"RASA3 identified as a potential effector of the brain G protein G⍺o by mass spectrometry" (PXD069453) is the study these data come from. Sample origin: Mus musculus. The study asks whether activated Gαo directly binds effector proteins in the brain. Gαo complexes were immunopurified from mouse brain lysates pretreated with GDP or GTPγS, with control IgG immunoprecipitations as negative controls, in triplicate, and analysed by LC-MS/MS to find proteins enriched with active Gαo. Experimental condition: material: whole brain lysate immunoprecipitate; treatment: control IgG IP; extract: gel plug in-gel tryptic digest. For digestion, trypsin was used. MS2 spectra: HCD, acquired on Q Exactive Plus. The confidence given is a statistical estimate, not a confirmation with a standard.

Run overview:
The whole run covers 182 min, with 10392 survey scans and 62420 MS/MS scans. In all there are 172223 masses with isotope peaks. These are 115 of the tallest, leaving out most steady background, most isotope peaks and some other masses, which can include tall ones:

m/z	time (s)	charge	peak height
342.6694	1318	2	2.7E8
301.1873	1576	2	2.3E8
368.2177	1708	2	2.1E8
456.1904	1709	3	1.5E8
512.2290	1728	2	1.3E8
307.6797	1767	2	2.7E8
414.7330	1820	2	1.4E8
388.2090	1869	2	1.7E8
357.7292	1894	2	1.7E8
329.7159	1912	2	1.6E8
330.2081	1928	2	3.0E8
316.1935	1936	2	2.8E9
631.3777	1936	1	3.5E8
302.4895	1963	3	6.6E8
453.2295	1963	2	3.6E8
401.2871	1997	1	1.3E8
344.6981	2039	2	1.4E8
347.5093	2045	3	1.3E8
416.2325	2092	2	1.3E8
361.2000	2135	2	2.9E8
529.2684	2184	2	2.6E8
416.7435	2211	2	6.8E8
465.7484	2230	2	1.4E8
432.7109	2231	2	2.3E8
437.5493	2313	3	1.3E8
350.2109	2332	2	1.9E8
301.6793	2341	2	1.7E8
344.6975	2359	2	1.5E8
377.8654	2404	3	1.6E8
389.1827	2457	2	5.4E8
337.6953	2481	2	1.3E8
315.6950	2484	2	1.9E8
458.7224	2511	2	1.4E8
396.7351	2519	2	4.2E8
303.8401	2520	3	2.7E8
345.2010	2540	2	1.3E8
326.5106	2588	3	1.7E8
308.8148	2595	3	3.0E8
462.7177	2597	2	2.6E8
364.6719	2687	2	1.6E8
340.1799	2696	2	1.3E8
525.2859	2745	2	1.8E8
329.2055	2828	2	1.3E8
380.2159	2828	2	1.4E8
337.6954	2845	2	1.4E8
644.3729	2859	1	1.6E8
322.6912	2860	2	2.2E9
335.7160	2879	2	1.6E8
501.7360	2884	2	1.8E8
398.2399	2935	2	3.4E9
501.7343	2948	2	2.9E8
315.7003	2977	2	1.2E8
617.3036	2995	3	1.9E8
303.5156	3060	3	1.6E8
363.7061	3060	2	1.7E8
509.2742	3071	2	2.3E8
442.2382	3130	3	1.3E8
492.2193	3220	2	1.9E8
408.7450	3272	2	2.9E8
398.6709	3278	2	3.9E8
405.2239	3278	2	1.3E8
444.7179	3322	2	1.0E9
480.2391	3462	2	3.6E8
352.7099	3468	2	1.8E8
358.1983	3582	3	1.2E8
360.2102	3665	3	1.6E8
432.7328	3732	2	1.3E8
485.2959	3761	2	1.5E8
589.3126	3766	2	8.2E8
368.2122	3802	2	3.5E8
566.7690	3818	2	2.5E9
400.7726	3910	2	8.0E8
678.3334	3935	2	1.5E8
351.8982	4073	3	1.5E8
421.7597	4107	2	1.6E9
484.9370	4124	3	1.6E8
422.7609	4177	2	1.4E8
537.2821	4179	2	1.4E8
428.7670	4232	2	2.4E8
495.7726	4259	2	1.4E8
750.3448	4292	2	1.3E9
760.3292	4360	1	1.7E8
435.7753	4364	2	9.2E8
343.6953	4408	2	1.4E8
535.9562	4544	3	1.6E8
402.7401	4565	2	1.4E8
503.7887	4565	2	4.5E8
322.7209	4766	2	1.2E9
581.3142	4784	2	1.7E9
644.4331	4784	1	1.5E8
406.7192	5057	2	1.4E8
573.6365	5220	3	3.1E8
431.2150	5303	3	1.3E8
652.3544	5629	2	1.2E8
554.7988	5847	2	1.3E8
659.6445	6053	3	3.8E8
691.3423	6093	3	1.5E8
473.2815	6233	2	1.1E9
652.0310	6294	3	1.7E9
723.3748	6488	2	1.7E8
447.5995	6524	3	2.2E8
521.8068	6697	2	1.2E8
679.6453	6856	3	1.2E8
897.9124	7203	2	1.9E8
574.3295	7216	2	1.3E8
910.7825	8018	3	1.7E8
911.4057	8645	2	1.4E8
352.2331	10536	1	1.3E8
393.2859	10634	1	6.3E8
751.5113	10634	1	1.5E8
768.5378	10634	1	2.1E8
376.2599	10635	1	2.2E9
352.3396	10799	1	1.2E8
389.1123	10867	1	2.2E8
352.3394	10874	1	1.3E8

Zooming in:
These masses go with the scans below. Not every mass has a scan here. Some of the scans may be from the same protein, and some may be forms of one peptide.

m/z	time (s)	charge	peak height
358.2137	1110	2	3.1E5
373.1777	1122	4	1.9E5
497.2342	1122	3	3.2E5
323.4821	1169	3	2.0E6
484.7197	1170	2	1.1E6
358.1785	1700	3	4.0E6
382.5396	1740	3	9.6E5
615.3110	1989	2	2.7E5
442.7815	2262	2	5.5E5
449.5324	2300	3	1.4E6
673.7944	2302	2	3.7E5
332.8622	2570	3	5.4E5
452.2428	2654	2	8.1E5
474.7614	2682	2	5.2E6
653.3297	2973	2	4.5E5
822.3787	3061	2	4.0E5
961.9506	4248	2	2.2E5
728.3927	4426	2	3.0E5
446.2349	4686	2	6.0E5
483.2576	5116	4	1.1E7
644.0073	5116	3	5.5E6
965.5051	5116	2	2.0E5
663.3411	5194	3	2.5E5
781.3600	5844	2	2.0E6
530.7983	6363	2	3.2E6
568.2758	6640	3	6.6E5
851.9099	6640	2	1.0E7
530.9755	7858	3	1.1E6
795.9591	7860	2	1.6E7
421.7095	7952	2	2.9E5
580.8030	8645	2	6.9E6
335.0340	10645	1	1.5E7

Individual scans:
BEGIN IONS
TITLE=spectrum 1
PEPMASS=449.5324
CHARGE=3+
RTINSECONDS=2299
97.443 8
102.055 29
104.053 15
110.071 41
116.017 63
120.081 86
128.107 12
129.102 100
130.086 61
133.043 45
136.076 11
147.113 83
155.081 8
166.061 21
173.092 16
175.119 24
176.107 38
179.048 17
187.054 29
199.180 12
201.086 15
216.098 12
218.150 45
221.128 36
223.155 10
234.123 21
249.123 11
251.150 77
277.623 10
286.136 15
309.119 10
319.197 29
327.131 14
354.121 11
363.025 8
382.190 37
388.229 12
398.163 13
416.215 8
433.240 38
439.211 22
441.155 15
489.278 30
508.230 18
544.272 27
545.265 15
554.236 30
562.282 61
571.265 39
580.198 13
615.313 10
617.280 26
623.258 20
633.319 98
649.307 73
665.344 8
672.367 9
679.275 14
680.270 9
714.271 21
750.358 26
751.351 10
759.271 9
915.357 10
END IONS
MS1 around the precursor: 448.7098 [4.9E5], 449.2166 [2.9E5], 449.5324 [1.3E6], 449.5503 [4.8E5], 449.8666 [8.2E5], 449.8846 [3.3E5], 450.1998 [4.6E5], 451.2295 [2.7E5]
Peptide: IHMGN(deam)C(cam)AENTAK
Est. probability: 0.99
Source protein: Acetyl-CoA acetyltransferase, mitochondrial (Acat1, Q8QZT1)
Marked peaks: 102.055 -> Imm-E, 104.053 -> Imm-M, 110.071 -> Imm-H, 129.102 -> y1-H2O, 130.086 -> y1-NH3, 133.043 -> Imm-C(cam), 147.113 -> y1, 155.081 -> TA-H2O internal, 173.092 -> TA internal, 201.086 -> AE internal, 216.098 -> NT internal, 218.150 -> y2, 223.155 -> a2, 251.150 -> b2, 277.623 -> b5++, 319.197 -> y3, 382.190 -> b3, 416.215 -> y4-NH3, 433.240 -> y4, 439.211 -> b4, 441.155 -> HMGN(deam) internal, 544.272 -> y5-H2O, 554.236 -> b5, 562.282 -> y5, 615.313 -> y6-H2O, 633.319 -> y6, 714.271 -> b6

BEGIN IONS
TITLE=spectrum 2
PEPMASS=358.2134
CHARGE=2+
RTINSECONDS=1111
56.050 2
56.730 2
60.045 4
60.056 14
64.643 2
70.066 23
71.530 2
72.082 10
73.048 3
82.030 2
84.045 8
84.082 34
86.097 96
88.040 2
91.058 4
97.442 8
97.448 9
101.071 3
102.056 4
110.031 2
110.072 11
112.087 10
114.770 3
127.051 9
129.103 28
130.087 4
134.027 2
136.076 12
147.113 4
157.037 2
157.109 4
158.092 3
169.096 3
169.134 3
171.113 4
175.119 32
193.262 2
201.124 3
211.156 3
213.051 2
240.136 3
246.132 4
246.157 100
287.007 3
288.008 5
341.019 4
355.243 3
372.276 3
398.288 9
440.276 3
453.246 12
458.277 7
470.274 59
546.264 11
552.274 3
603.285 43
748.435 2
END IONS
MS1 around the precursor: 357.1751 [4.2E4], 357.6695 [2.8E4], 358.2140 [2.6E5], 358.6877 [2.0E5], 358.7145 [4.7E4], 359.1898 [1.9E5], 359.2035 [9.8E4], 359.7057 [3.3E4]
Peptide: unknown

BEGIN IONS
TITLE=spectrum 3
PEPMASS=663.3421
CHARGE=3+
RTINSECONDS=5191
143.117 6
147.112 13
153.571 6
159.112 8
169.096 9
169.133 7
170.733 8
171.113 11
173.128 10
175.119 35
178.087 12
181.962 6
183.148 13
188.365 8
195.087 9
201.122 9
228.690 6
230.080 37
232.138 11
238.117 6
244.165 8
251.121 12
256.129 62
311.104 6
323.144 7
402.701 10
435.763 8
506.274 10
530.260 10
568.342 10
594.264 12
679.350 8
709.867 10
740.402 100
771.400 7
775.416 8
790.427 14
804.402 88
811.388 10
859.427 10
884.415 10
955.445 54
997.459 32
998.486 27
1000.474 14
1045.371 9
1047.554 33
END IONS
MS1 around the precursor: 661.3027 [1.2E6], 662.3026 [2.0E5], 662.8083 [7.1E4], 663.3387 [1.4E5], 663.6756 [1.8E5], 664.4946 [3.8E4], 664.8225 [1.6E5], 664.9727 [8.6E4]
Peptide: (ac)-VNIHGGAVSLGHPIGM(ox)SGAR
Est. probability: 0.35
Next best: other (0.65)
Source protein: Acetyl-CoA acetyltransferase, mitochondrial (Acat1, Q8QZT1), if the peptide is right
Marked peaks: 175.119 -> y1, 238.117 -> b2-H2O, 256.129 -> b2, 323.144 -> HGGA internal, 402.701 -> y8++, 506.274 -> b4, 594.264 -> y6, 740.402 -> y8-CH4SO, 790.427 -> b8, 804.402 -> y8, 859.427 -> b9-H2O, 998.486 -> y10, 1047.554 -> b11

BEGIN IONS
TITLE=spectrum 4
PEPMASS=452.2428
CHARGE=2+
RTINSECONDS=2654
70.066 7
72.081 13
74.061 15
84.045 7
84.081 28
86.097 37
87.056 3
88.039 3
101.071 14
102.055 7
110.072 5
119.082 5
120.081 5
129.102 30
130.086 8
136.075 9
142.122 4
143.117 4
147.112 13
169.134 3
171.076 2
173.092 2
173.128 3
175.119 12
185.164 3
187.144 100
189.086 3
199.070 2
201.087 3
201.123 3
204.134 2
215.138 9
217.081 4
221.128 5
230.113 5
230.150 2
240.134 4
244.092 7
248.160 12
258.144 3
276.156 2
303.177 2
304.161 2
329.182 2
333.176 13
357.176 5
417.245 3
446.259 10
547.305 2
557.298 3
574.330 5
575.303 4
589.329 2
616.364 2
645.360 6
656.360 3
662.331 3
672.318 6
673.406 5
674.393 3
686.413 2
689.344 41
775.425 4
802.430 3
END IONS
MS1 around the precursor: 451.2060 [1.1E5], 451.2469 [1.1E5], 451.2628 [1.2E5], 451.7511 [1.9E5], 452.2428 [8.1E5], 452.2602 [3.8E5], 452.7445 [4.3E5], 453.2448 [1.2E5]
Peptide: TINELGEK
Est. probability: 0.99
Source protein: Dihydrolipoyllysine-residue succinyltransferase component of 2-oxoglutarate dehydrogenase complex, mitochondrial (Dlst, Q9D2G2)
Marked peaks: 74.061 -> a1, 84.045 -> Imm-E-H2O, 84.081 -> Imm-K-NH3, 86.097 -> Imm-L/I, 87.056 -> Imm-N, 102.055 -> Imm-E, 129.102 -> y1-H2O, 130.086 -> y1-NH3, 147.112 -> y1, 187.144 -> a2, 215.138 -> b2, 244.092 -> NE internal, 258.144 -> y2-H2O, 276.156 -> y2, 329.182 -> b3, 333.176 -> y3, 357.176 -> INE internal, 446.259 -> y4, 575.303 -> y5, 672.318 -> y6-NH3, 689.344 -> y6, 802.430 -> y7

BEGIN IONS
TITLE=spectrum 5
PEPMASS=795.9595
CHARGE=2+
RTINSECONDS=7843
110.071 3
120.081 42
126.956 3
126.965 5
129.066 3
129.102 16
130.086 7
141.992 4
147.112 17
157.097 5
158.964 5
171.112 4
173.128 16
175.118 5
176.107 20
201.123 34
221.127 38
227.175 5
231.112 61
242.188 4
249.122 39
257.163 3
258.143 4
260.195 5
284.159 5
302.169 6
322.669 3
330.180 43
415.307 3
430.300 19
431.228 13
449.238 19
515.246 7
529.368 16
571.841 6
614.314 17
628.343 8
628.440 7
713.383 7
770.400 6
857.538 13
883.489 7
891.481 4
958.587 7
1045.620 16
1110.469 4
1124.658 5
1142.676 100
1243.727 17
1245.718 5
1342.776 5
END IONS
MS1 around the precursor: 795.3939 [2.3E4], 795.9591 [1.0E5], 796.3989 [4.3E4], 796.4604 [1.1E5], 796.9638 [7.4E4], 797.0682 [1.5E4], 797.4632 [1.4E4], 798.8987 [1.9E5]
Peptide: FTVTPSTTQVVGILK
Est. probability: 0.99
Source protein: F-actin-capping protein subunit alpha-2 (Capza2, P47754)
Marked peaks: 120.081 -> Imm-F, 129.102 -> y1-H2O, 130.086 -> y1-NH3, 147.112 -> y1, 157.097 -> VG internal, 171.112 -> GI internal, 173.128 -> TV-CO internal, 201.123 -> TV internal, 221.127 -> a2, 227.175 -> IL internal, 231.112 -> b2-H2O, 249.122 -> b2, 260.195 -> y2, 284.159 -> TVT-H2O internal, 302.169 -> TVT internal, 330.180 -> b3-H2O, 430.300 -> y4, 431.228 -> b4-H2O, 449.238 -> b4, 515.246 -> PSTTQ internal, 529.368 -> y5, 571.841 -> y11++, 614.314 -> PSTTQV internal, 628.440 -> y6, 857.538 -> y8, 958.587 -> y9, 1045.620 -> y10, 1124.658 -> y11-H2O, 1142.676 -> y11, 1243.727 -> y12, 1342.776 -> y13

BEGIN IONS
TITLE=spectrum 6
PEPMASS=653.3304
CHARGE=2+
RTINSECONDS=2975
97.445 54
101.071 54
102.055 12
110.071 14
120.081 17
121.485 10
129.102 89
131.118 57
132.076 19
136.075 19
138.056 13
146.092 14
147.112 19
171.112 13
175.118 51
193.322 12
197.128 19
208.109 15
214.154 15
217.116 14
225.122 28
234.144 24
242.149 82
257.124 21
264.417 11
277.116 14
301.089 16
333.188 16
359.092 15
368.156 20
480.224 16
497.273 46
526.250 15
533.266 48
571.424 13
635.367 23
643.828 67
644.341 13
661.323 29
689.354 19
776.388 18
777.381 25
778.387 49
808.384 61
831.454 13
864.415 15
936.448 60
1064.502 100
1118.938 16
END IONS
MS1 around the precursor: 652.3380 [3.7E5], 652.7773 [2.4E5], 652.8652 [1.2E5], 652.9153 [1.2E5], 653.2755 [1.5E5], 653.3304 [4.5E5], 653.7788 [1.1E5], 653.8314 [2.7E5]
Peptide: LQQQFQAESAR
Est. probability: 0.99
Source protein: Microtubule-associated tumor suppressor candidate 2 homolog (Mtus2, Q3UHD3)
Marked peaks: 101.071 -> Imm-Q, 102.055 -> Imm-E, 120.081 -> Imm-F, 175.118 -> y1, 214.154 -> a2, 225.122 -> b2-NH3, 242.149 -> b2, 333.188 -> y3, 533.266 -> y5, 661.323 -> y6, 808.384 -> y7, 936.448 -> y8, 1064.502 -> y9

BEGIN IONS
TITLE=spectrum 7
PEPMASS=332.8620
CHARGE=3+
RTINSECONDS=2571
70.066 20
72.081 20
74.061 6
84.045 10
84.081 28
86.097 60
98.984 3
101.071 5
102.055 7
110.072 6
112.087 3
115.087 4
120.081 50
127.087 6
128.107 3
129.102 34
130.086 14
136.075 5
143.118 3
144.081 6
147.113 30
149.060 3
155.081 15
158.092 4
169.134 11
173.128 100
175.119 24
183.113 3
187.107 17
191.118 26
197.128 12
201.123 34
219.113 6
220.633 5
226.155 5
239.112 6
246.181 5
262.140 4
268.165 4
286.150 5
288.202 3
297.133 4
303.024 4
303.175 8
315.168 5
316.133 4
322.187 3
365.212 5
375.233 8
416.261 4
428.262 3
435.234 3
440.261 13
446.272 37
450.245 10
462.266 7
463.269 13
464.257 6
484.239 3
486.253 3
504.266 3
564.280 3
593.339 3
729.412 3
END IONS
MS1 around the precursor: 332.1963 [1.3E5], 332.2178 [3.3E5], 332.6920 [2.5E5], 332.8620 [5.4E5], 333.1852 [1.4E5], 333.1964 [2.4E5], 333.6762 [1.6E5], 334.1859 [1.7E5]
Peptide: (+26)-AGIPKEEVK
Est. probability: 0.45
Next best: other (0.55)
Source protein: Acetyl-CoA acetyltransferase, mitochondrial (Acat1, Q8QZT1), if the peptide is right
Marked peaks: 70.066 -> Imm-P, 72.081 -> Imm-V, 74.061 -> y1++, 84.045 -> Imm-E-H2O, 84.081 -> Imm-K-NH3, 86.097 -> Imm-L/I, 102.055 -> Imm-E, 127.087 -> a2, 129.102 -> y1-H2O, 130.086 -> y1-NH3, 147.113 -> y1, 155.081 -> b2, 246.181 -> y2, 268.165 -> b3, 484.239 -> PKEE internal, 486.253 -> y4-H2O, 504.266 -> y4, 729.412 -> y6

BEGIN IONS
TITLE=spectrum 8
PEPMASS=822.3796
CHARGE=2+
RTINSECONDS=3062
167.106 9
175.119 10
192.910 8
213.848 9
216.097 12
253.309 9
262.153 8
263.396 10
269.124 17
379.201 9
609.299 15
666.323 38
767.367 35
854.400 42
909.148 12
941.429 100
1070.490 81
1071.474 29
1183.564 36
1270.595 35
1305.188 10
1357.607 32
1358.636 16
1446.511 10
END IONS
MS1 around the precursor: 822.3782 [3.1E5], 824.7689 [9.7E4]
Peptide: ASQSSLESSTGPSYSR
Est. probability: 0.99
Source protein: Regulating synaptic membrane exocytosis protein 2 (Rims2, Q9EQZ7)
Marked peaks: 175.119 -> y1, 216.097 -> SQ internal, 262.153 -> y2, 269.124 -> b3-H2O, 609.299 -> y5, 666.323 -> y6, 767.367 -> y7, 854.400 -> y8, 941.429 -> y9, 1070.490 -> y10, 1183.564 -> y11, 1270.595 -> y12, 1357.607 -> y13

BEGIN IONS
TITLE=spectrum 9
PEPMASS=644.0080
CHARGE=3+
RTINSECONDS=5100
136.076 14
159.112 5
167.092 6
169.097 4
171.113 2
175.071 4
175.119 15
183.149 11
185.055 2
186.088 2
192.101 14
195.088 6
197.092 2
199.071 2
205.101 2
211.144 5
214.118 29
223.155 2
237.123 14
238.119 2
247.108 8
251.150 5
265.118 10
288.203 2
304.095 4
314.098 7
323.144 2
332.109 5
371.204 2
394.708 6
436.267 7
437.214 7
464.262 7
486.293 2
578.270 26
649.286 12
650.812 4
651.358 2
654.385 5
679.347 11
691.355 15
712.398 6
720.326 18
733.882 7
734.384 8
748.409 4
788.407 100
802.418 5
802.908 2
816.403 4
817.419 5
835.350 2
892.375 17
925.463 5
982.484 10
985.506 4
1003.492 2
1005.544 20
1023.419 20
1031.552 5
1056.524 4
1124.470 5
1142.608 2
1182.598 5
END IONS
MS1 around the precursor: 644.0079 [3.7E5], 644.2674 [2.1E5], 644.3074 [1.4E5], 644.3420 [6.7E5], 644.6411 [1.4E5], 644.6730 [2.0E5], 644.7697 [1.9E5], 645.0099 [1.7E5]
Peptide: VNIHGGAVSLGHPIGMSGAR
Est. probability: 0.99
Source protein: Acetyl-CoA acetyltransferase, mitochondrial (Acat1, Q8QZT1)
Marked peaks: 167.092 -> HG-CO internal, 171.113 -> AV internal, 175.119 -> y1, 183.149 -> PI-CO internal, 186.088 -> GGA internal, 195.088 -> HG internal, 197.092 -> b2-NH3, 211.144 -> PI internal, 214.118 -> b2, 223.155 -> IH-CO internal, 251.150 -> IH internal, 323.144 -> HGGA internal, 394.708 -> y8++, 436.267 -> a4, 464.262 -> b4, 578.270 -> y6, 691.355 -> y7, 733.882 -> y16++, 734.384 -> y16++ 13C, 748.409 -> b8, 788.407 -> y8, 802.418 -> y17++, 925.463 -> y9, 982.484 -> y10, 1005.544 -> b11, 1142.608 -> b12, 1182.598 -> y12
Another precursor seems to contribute: YTMGDAPDFDR/2 at m/z 644.27, with 265.118 -> b2, 437.214 -> y3, 720.326 -> y6, 892.375 -> y8, 1023.419 -> y9, 1124.470 -> y10

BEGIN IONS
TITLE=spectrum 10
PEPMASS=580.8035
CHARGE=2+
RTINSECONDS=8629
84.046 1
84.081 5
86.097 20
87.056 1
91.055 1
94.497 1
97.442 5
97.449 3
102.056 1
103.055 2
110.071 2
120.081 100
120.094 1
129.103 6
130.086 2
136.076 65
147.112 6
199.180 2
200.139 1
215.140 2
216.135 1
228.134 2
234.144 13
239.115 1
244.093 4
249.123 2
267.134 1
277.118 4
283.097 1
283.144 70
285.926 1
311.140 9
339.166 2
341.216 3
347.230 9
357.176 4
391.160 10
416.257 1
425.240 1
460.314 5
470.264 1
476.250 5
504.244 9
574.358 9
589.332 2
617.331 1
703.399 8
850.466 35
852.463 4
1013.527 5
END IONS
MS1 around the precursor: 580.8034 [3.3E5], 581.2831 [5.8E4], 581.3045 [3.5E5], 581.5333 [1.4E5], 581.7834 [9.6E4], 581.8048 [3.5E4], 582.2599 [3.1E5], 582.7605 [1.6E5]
Peptide: FYFENLLSK
Est. probability: 0.99
Source protein: Calcium/calmodulin-dependent protein kinase type II subunit gamma (Camk2g, Q923T9)
Marked peaks: 84.046 -> Imm-E-H2O, 84.081 -> Imm-K-NH3, 86.097 -> Imm-L/I, 87.056 -> Imm-N, 102.056 -> Imm-E, 120.081 -> Imm-F, 129.103 -> y1-H2O, 130.086 -> y1-NH3, 136.076 -> Imm-Y, 147.112 -> y1, 200.139 -> NL-CO internal, 216.135 -> y2-H2O, 228.134 -> NL internal, 234.144 -> y2, 244.093 -> EN internal, 249.123 -> FE-CO internal, 277.118 -> FE internal, 283.144 -> a2, 311.140 -> b2, 339.166 -> ENL-H2O internal, 341.216 -> NLL internal, 347.230 -> y3, 357.176 -> ENL internal, 391.160 -> FEN internal, 460.314 -> y4, 470.264 -> ENLL internal, 504.244 -> FENL internal, 574.358 -> y5, 703.399 -> y6, 850.466 -> y7, 1013.527 -> y8

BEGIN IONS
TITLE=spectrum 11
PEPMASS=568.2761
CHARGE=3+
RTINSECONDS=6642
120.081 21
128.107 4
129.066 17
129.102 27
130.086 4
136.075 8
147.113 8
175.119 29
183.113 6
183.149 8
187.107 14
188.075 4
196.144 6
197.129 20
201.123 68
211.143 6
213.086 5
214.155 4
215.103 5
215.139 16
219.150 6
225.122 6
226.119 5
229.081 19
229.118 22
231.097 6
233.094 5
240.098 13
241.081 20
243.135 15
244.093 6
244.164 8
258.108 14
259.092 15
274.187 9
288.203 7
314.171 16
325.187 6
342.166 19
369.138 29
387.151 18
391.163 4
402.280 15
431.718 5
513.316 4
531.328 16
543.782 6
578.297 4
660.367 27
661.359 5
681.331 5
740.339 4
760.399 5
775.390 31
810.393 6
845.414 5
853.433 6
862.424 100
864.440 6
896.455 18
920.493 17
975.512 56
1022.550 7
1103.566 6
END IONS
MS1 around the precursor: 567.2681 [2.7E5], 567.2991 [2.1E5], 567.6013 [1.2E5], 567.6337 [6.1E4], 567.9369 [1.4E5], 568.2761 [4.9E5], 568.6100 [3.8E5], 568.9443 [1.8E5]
Peptide: (ac)-ADLEEQLSDEEKVR
Est. probability: 0.99
Source protein: F-actin-capping protein subunit alpha-2 (Capza2, P47754)
Marked peaks: 175.119 -> y1, 183.113 -> LS-H2O internal, 201.123 -> LS internal, 215.139 -> LE-CO internal, 225.122 -> LE-H2O internal, 229.081 -> b2, 229.118 -> DL internal, 231.097 -> EE-CO internal, 240.098 -> EQ-H2O internal, 241.081 -> EE-H2O internal, 243.135 -> LE internal, 258.108 -> EQ internal, 259.092 -> EE internal, 274.187 -> y2, 314.171 -> a3, 342.166 -> b3, 369.138 -> EEQ-H2O internal, 387.151 -> EEQ internal, 402.280 -> y3, 431.718 -> y7++, 513.316 -> y4-H2O, 531.328 -> y4, 543.782 -> y9-NH3++, 660.367 -> y5, 681.331 -> y11++, 775.390 -> y6, 862.424 -> y7, 975.512 -> y8, 1103.566 -> y9

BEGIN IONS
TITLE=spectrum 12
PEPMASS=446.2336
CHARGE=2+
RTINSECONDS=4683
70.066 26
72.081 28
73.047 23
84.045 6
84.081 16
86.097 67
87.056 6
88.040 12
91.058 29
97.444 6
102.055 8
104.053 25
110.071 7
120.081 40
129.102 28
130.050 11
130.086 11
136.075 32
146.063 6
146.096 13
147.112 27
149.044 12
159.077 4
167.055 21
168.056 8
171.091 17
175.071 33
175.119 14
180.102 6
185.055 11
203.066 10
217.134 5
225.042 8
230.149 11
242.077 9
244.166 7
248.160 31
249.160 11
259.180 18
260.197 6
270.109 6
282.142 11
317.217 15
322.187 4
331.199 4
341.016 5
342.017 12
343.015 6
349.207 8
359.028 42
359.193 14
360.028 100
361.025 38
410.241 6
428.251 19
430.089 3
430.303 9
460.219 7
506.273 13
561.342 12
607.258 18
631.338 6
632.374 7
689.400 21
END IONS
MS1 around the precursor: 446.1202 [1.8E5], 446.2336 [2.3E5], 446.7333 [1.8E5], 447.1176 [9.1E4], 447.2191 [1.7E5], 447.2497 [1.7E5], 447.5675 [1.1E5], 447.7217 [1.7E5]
Peptide: DSGAMLGLK
Est. probability: 0.99
Source protein: Regulating synaptic membrane exocytosis protein 2 (Rims2, Q9EQZ7)
Marked peaks: 84.081 -> Imm-K-NH3, 86.097 -> Imm-L/I, 88.040 -> a1, 104.053 -> Imm-M, 129.102 -> y1-H2O, 130.086 -> y1-NH3, 147.112 -> y1, 175.071 -> a2, 185.055 -> b2-H2O, 203.066 -> b2, 242.077 -> b3-H2O, 260.197 -> y2, 317.217 -> y3, 430.303 -> y4, 561.342 -> y5, 632.374 -> y6, 689.400 -> y7

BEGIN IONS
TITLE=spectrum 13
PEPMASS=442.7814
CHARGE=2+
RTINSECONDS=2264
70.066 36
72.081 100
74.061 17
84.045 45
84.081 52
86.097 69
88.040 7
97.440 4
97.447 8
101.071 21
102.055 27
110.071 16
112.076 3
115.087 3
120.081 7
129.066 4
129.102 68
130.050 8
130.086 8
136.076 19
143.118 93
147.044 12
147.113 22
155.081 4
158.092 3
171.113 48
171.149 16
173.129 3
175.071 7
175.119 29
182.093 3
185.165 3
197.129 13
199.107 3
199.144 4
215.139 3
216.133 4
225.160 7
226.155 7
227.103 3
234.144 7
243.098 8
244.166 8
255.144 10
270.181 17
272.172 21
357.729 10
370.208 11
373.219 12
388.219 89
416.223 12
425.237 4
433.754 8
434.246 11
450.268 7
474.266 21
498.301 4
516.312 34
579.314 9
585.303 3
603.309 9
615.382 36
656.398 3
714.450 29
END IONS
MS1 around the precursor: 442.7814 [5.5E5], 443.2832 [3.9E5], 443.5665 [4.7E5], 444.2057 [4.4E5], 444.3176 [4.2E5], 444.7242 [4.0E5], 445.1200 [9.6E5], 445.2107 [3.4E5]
Peptide: GLVVKPGSK
Est. probability: 0.99
Source protein: Regulating synaptic membrane exocytosis protein 2 (Rims2, Q9EQZ7)
Marked peaks: 70.066 -> Imm-P, 72.081 -> Imm-V, 84.081 -> Imm-K-NH3, 86.097 -> Imm-L/I, 129.102 -> y1-H2O, 130.086 -> y1-NH3, 143.118 -> a2, 147.113 -> y1, 155.081 -> PG internal, 171.113 -> b2, 171.149 -> VV-CO internal, 199.144 -> VV internal, 216.133 -> y2-H2O, 226.155 -> KP internal, 234.144 -> y2, 270.181 -> b3, 357.729 -> y7++, 370.208 -> y4-H2O, 388.219 -> y4, 498.301 -> y5-H2O, 516.312 -> y5, 615.382 -> y6, 714.450 -> y7

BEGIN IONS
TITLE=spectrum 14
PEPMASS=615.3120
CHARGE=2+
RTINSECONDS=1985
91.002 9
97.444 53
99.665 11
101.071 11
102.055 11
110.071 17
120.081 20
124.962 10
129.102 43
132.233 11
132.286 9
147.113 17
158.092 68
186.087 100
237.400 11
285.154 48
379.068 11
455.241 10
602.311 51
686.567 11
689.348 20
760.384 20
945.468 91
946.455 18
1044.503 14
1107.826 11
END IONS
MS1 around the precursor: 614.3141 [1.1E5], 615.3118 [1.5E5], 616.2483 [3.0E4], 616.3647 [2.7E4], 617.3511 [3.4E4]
Peptide: NAVGQASPEASAK
Est. probability: 0.99
Source protein: Microtubule-associated tumor suppressor candidate 2 homolog (Mtus2, Q3UHD3)
Marked peaks: 101.071 -> Imm-Q, 102.055 -> Imm-E, 129.102 -> y1-H2O, 147.113 -> y1, 158.092 -> a2, 186.087 -> b2, 285.154 -> b3, 602.311 -> y6, 689.348 -> y7, 760.384 -> y8, 945.468 -> y10

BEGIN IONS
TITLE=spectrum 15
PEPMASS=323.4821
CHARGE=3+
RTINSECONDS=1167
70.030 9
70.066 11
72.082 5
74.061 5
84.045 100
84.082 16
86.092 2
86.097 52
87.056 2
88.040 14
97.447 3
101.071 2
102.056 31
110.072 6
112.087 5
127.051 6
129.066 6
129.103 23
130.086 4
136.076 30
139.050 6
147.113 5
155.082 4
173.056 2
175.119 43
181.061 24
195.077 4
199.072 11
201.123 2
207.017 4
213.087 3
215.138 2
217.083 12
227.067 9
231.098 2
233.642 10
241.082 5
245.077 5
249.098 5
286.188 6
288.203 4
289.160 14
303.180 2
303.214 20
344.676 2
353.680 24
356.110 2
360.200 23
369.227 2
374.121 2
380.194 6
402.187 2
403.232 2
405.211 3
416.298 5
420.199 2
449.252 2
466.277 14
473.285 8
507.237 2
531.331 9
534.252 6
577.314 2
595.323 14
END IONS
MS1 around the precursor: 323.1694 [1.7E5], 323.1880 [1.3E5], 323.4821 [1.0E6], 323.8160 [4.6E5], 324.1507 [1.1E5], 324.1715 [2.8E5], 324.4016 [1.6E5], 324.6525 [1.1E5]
Peptide: EDEEYKR
Est. probability: 0.99
Source protein: Acetyl-CoA acetyltransferase, mitochondrial (Acat1, Q8QZT1)
Marked peaks: 84.045 -> Imm-E-H2O, 84.082 -> Imm-K-NH3, 88.040 -> Imm-D, 102.056 -> a1, 112.087 -> Imm-R-NH3, 136.076 -> Imm-Y, 175.119 -> y1, 217.083 -> a2, 227.067 -> b2-H2O, 233.642 -> y3++, 245.077 -> b2, 286.188 -> y2-NH3, 289.160 -> y4-H2O++, 303.214 -> y2, 353.680 -> y5-H2O++, 356.110 -> b3-H2O, 374.121 -> b3, 420.199 -> y6++, 449.252 -> y3-NH3, 466.277 -> y3, 577.314 -> y4-H2O, 595.323 -> y4

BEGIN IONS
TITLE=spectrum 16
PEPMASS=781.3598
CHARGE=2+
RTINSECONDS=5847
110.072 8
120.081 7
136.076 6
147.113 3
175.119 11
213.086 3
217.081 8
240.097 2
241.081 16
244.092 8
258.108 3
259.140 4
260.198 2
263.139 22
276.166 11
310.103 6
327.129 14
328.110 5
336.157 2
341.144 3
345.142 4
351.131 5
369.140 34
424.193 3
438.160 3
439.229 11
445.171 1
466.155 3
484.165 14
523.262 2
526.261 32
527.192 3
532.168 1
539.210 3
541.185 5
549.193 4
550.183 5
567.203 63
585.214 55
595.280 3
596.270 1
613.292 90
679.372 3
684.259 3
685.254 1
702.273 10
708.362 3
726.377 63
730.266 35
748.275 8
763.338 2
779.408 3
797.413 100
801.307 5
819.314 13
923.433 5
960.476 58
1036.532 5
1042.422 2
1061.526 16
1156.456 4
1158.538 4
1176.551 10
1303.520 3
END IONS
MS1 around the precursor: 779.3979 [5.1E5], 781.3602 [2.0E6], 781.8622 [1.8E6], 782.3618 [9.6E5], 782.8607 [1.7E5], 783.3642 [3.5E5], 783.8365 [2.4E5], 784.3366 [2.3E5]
Peptide: QEQDTYALSSYTR
Est. probability: 0.99
Source protein: Acetyl-CoA acetyltransferase, mitochondrial (Acat1, Q8QZT1)
Marked peaks: 136.076 -> Imm-Y, 175.119 -> y1, 217.081 -> DT internal, 240.097 -> b2-H2O, 241.081 -> b2-NH3, 244.092 -> QD internal, 258.108 -> b2, 259.140 -> y2-NH3, 276.166 -> y2, 327.129 -> QDT-H2O internal, 336.157 -> TYA internal, 345.142 -> QDT internal, 369.140 -> b3-NH3, 439.229 -> y3, 484.165 -> b4-NH3, 526.261 -> y4, 585.214 -> b5-NH3, 595.280 -> y5-H2O, 596.270 -> y5-NH3, 613.292 -> y5, 708.362 -> y6-H2O, 726.377 -> y6, 748.275 -> b6-NH3, 779.408 -> y7-H2O, 797.413 -> y7, 819.314 -> b7-NH3, 960.476 -> y8, 1061.526 -> y9, 1158.538 -> y10-H2O, 1176.551 -> y10

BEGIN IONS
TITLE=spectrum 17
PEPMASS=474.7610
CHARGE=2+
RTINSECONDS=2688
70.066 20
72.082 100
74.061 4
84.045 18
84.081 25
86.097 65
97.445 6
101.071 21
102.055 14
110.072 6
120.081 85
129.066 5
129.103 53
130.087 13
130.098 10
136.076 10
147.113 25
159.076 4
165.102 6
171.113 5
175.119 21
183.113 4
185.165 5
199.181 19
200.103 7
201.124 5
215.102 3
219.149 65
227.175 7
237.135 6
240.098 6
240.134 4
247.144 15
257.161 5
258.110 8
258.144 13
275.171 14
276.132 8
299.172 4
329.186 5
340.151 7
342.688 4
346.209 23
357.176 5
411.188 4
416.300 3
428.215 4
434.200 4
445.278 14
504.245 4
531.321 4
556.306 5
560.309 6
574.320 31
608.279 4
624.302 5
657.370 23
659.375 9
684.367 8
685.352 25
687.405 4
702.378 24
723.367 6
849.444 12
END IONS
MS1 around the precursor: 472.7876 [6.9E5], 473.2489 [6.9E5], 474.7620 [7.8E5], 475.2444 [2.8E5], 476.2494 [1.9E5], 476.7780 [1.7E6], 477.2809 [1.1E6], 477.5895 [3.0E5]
Peptide: VFQEVAQK
Est. probability: 0.99
Source protein: Arf-GAP with GTPase, ANK repeat and PH domain-containing protein 2 (Agap2, Q3UHD9)
Marked peaks: 72.082 -> Imm-V, 84.045 -> Imm-E-H2O, 84.081 -> Imm-K-NH3, 101.071 -> Imm-Q, 102.055 -> Imm-E, 120.081 -> Imm-F, 129.103 -> y1-H2O, 130.087 -> y1-NH3, 147.113 -> y1, 171.113 -> VA internal, 200.103 -> AQ internal, 219.149 -> a2, 240.098 -> QE-H2O internal, 247.144 -> b2, 257.161 -> y2-H2O, 258.110 -> QE internal, 258.144 -> y2-NH3, 275.171 -> y2, 276.132 -> FQ internal, 299.172 -> VAQ internal, 329.186 -> y3-NH3, 342.688 -> y6-H2O++, 346.209 -> y3, 357.176 -> QEV internal, 428.215 -> QEVA internal, 445.278 -> y4, 504.245 -> b4, 556.306 -> y5-H2O, 574.320 -> y5, 684.367 -> y6-H2O, 685.352 -> y6-NH3, 702.378 -> y6, 849.444 -> y7

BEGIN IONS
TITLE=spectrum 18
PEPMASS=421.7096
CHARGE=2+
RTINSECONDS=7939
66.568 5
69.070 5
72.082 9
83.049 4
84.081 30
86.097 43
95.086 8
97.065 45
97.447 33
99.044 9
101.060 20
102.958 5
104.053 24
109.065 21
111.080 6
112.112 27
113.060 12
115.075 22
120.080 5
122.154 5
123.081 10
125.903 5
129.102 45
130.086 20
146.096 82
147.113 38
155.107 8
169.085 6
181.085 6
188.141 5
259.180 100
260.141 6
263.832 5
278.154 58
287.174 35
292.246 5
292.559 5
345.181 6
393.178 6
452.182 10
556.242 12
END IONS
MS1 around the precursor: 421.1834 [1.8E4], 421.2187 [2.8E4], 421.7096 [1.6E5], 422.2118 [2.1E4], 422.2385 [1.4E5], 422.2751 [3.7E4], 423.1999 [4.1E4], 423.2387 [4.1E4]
Peptide: no reliable match

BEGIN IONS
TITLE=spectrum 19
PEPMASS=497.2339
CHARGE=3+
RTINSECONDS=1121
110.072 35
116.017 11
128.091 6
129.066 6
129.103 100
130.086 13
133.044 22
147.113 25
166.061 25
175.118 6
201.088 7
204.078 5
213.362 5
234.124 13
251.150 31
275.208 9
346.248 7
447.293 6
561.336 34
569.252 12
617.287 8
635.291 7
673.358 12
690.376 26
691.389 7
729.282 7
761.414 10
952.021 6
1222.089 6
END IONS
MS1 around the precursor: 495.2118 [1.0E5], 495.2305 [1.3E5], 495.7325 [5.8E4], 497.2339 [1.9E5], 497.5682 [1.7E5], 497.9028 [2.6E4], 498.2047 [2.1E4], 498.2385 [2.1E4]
Peptide: IHM(ox)GNC(cam)AENTAKK
Est. probability: 0.99
Source protein: Acetyl-CoA acetyltransferase, mitochondrial (Acat1, Q8QZT1)
Marked peaks: 110.072 -> Imm-H, 129.103 -> y1-H2O, 130.086 -> y1-NH3, 133.044 -> Imm-C(cam), 147.113 -> y1, 201.088 -> AE internal, 251.150 -> b2, 275.208 -> y2, 346.248 -> y3, 447.293 -> y4, 561.336 -> y5, 569.252 -> b5, 673.358 -> y6-NH3, 690.376 -> y6, 729.282 -> b6, 761.414 -> y7

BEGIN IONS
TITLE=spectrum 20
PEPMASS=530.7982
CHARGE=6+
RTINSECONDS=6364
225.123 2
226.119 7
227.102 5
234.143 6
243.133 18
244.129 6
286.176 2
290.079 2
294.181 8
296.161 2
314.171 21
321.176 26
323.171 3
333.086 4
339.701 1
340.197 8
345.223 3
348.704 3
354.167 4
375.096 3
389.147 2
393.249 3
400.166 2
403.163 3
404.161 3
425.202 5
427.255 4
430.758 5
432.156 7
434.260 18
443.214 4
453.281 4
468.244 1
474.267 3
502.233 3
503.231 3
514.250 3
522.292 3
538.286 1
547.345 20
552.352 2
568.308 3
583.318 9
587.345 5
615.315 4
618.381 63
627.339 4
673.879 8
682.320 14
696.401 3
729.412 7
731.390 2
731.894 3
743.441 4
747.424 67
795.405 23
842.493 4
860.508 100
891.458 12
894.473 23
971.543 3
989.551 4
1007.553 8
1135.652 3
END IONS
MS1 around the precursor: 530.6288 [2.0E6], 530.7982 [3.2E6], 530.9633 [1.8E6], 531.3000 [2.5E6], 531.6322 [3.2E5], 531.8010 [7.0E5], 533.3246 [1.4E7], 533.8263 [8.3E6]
Peptide: no peptide assigned

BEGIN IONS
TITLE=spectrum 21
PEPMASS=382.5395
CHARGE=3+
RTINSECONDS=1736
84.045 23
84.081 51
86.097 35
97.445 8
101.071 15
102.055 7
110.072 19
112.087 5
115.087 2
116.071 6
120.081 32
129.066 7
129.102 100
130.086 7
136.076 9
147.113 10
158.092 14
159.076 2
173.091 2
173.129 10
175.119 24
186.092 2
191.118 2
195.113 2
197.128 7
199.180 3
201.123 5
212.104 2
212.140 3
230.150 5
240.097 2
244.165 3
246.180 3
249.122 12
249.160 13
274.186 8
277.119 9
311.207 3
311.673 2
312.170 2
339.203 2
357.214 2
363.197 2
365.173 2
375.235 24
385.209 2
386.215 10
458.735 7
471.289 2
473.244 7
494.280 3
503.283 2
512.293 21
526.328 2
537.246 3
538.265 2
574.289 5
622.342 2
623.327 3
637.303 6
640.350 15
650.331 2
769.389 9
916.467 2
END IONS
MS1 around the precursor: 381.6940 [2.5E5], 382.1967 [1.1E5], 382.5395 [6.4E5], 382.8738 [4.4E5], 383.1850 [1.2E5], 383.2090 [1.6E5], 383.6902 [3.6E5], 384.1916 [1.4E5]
Peptide: TKFEQHTVR
Est. probability: 0.99
Source protein: Mitofusin-2 (Mfn2, Q80U63)
Marked peaks: 84.045 -> Imm-E-H2O, 84.081 -> Imm-K-NH3, 101.071 -> Imm-Q, 102.055 -> Imm-E, 110.072 -> Imm-H, 112.087 -> Imm-R-NH3, 120.081 -> Imm-F, 158.092 -> y1-NH3, 175.119 -> y1, 212.140 -> b2-H2O, 230.150 -> b2, 274.186 -> y2, 311.673 -> y5-H2O++, 312.170 -> y5-NH3++, 375.235 -> y3, 458.735 -> y7++, 494.280 -> y4-H2O, 512.293 -> y4, 622.342 -> y5-H2O, 623.327 -> y5-NH3, 640.350 -> y5, 769.389 -> y6, 916.467 -> y7

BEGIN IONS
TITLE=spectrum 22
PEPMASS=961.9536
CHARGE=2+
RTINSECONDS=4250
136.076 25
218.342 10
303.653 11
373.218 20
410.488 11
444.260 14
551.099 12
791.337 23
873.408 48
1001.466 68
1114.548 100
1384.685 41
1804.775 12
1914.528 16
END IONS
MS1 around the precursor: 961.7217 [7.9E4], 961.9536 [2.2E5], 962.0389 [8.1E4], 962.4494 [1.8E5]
Peptide: EVYM(ox)GNVIQGGEGQ(deam)APTR
Est. probability: 0.85
Next best: other (0.15)
Source protein: Acetyl-CoA acetyltransferase, mitochondrial (Acat1, Q8QZT1)
Marked peaks: 136.076 -> Imm-Y, 373.218 -> y3, 444.260 -> y4, 791.337 -> b7-H2O, 873.408 -> y9, 1001.466 -> y10, 1114.548 -> y11, 1384.685 -> y14

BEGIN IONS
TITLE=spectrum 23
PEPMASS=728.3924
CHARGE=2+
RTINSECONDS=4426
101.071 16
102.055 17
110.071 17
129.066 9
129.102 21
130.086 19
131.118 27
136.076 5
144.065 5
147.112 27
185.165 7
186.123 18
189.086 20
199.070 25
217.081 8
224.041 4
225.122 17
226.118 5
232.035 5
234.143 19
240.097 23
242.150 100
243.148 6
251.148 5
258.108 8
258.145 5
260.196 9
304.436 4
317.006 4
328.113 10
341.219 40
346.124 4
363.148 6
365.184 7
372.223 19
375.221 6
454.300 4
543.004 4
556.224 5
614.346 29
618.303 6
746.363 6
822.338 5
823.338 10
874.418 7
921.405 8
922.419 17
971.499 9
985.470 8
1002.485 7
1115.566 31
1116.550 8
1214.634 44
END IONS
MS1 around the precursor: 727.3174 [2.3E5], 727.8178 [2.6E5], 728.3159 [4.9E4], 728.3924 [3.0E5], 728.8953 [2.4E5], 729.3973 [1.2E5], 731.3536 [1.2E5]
Peptide: IQVLQQQNEDLK
Est. probability: 0.99
Source protein: Microtubule-associated tumor suppressor candidate 2 homolog (Mtus2, Q3UHD3)
Marked peaks: 101.071 -> Imm-Q, 102.055 -> Imm-E, 129.102 -> y1-H2O, 130.086 -> y1-NH3, 147.112 -> y1, 225.122 -> b2-NH3, 242.150 -> b2, 260.196 -> y2, 341.219 -> b3, 375.221 -> y3, 454.300 -> b4, 618.303 -> y5, 746.363 -> y6, 874.418 -> y7, 985.470 -> y8-NH3, 1002.485 -> y8, 1115.566 -> y9, 1214.634 -> y10

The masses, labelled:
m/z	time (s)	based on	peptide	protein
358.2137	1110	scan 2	no label	-
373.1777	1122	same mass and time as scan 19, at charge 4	IHM(ox)GNC(cam)AENTAKK	Acat1
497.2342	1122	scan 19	IHM(ox)GNC(cam)AENTAKK	Acat1
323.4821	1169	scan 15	EDEEYKR	Acat1
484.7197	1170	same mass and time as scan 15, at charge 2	EDEEYKR	Acat1
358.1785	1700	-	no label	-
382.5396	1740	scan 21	TKFEQHTVR	Mfn2
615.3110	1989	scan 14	NAVGQASPEASAK	Mtus2
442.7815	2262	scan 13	GLVVKPGSK	Rims2
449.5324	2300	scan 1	IHMGN(deam)C(cam)AENTAK	Acat1
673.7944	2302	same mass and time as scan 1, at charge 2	IHMGN(deam)C(cam)AENTAK	Acat1
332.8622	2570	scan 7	(+26)-AGIPKEEVK (only a guess)	Acat1, if the peptide is right
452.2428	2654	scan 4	TINELGEK	Dlst
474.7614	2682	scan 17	VFQEVAQK	Agap2
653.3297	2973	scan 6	LQQQFQAESAR	Mtus2
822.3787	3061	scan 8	ASQSSLESSTGPSYSR	Rims2
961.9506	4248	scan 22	EVYM(ox)GNVIQGGEGQ(deam)APTR	Acat1
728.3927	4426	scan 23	IQVLQQQNEDLK	Mtus2
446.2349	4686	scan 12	DSGAMLGLK	Rims2
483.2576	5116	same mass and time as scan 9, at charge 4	VNIHGGAVSLGHPIGMSGAR	Acat1
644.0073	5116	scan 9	VNIHGGAVSLGHPIGMSGAR	Acat1
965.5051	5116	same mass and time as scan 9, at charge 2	VNIHGGAVSLGHPIGMSGAR	Acat1
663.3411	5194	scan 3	(ac)-VNIHGGAVSLGHPIGM(ox)SGAR (only a guess)	Acat1, if the peptide is right
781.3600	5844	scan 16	QEQDTYALSSYTR	Acat1
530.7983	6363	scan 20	no label	-
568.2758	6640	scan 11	(ac)-ADLEEQLSDEEKVR	Capza2
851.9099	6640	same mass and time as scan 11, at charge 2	(ac)-ADLEEQLSDEEKVR	Capza2
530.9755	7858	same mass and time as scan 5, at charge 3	FTVTPSTTQVVGILK	Capza2
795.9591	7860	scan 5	FTVTPSTTQVVGILK	Capza2
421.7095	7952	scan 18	no label	-
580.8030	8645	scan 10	FYFENLLSK	Camk2g
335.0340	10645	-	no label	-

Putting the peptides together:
- Scans 1, 9, 15, 16, 19 and 22: 6 peptides of Acetyl-CoA acetyltransferase, mitochondrial (Acat1, Q8QZT1). These scans cover residues 85-102, 188-200, 206-218, 249-255 and 371-390 of its 424 residues. Scans 3 and 7 may belong here too.
- Scans 5 and 11: 2 peptides of F-actin-capping protein subunit alpha-2 (Capza2, P47754). These scans cover residues 2-15 and 179-193 of its 286 residues.
- Scans 6, 14 and 23: 3 peptides of Microtubule-associated tumor suppressor candidate 2 homolog (Mtus2, Q3UHD3). These scans cover residues 135-147, 1088-1098 and 1261-1272 of its 1353 residues.
- Scans 8, 12 and 13: 3 peptides of Regulating synaptic membrane exocytosis protein 2 (Rims2, Q9EQZ7). These scans cover residues 683-691, 1400-1408 and 1514-1529 of its 1530 residues.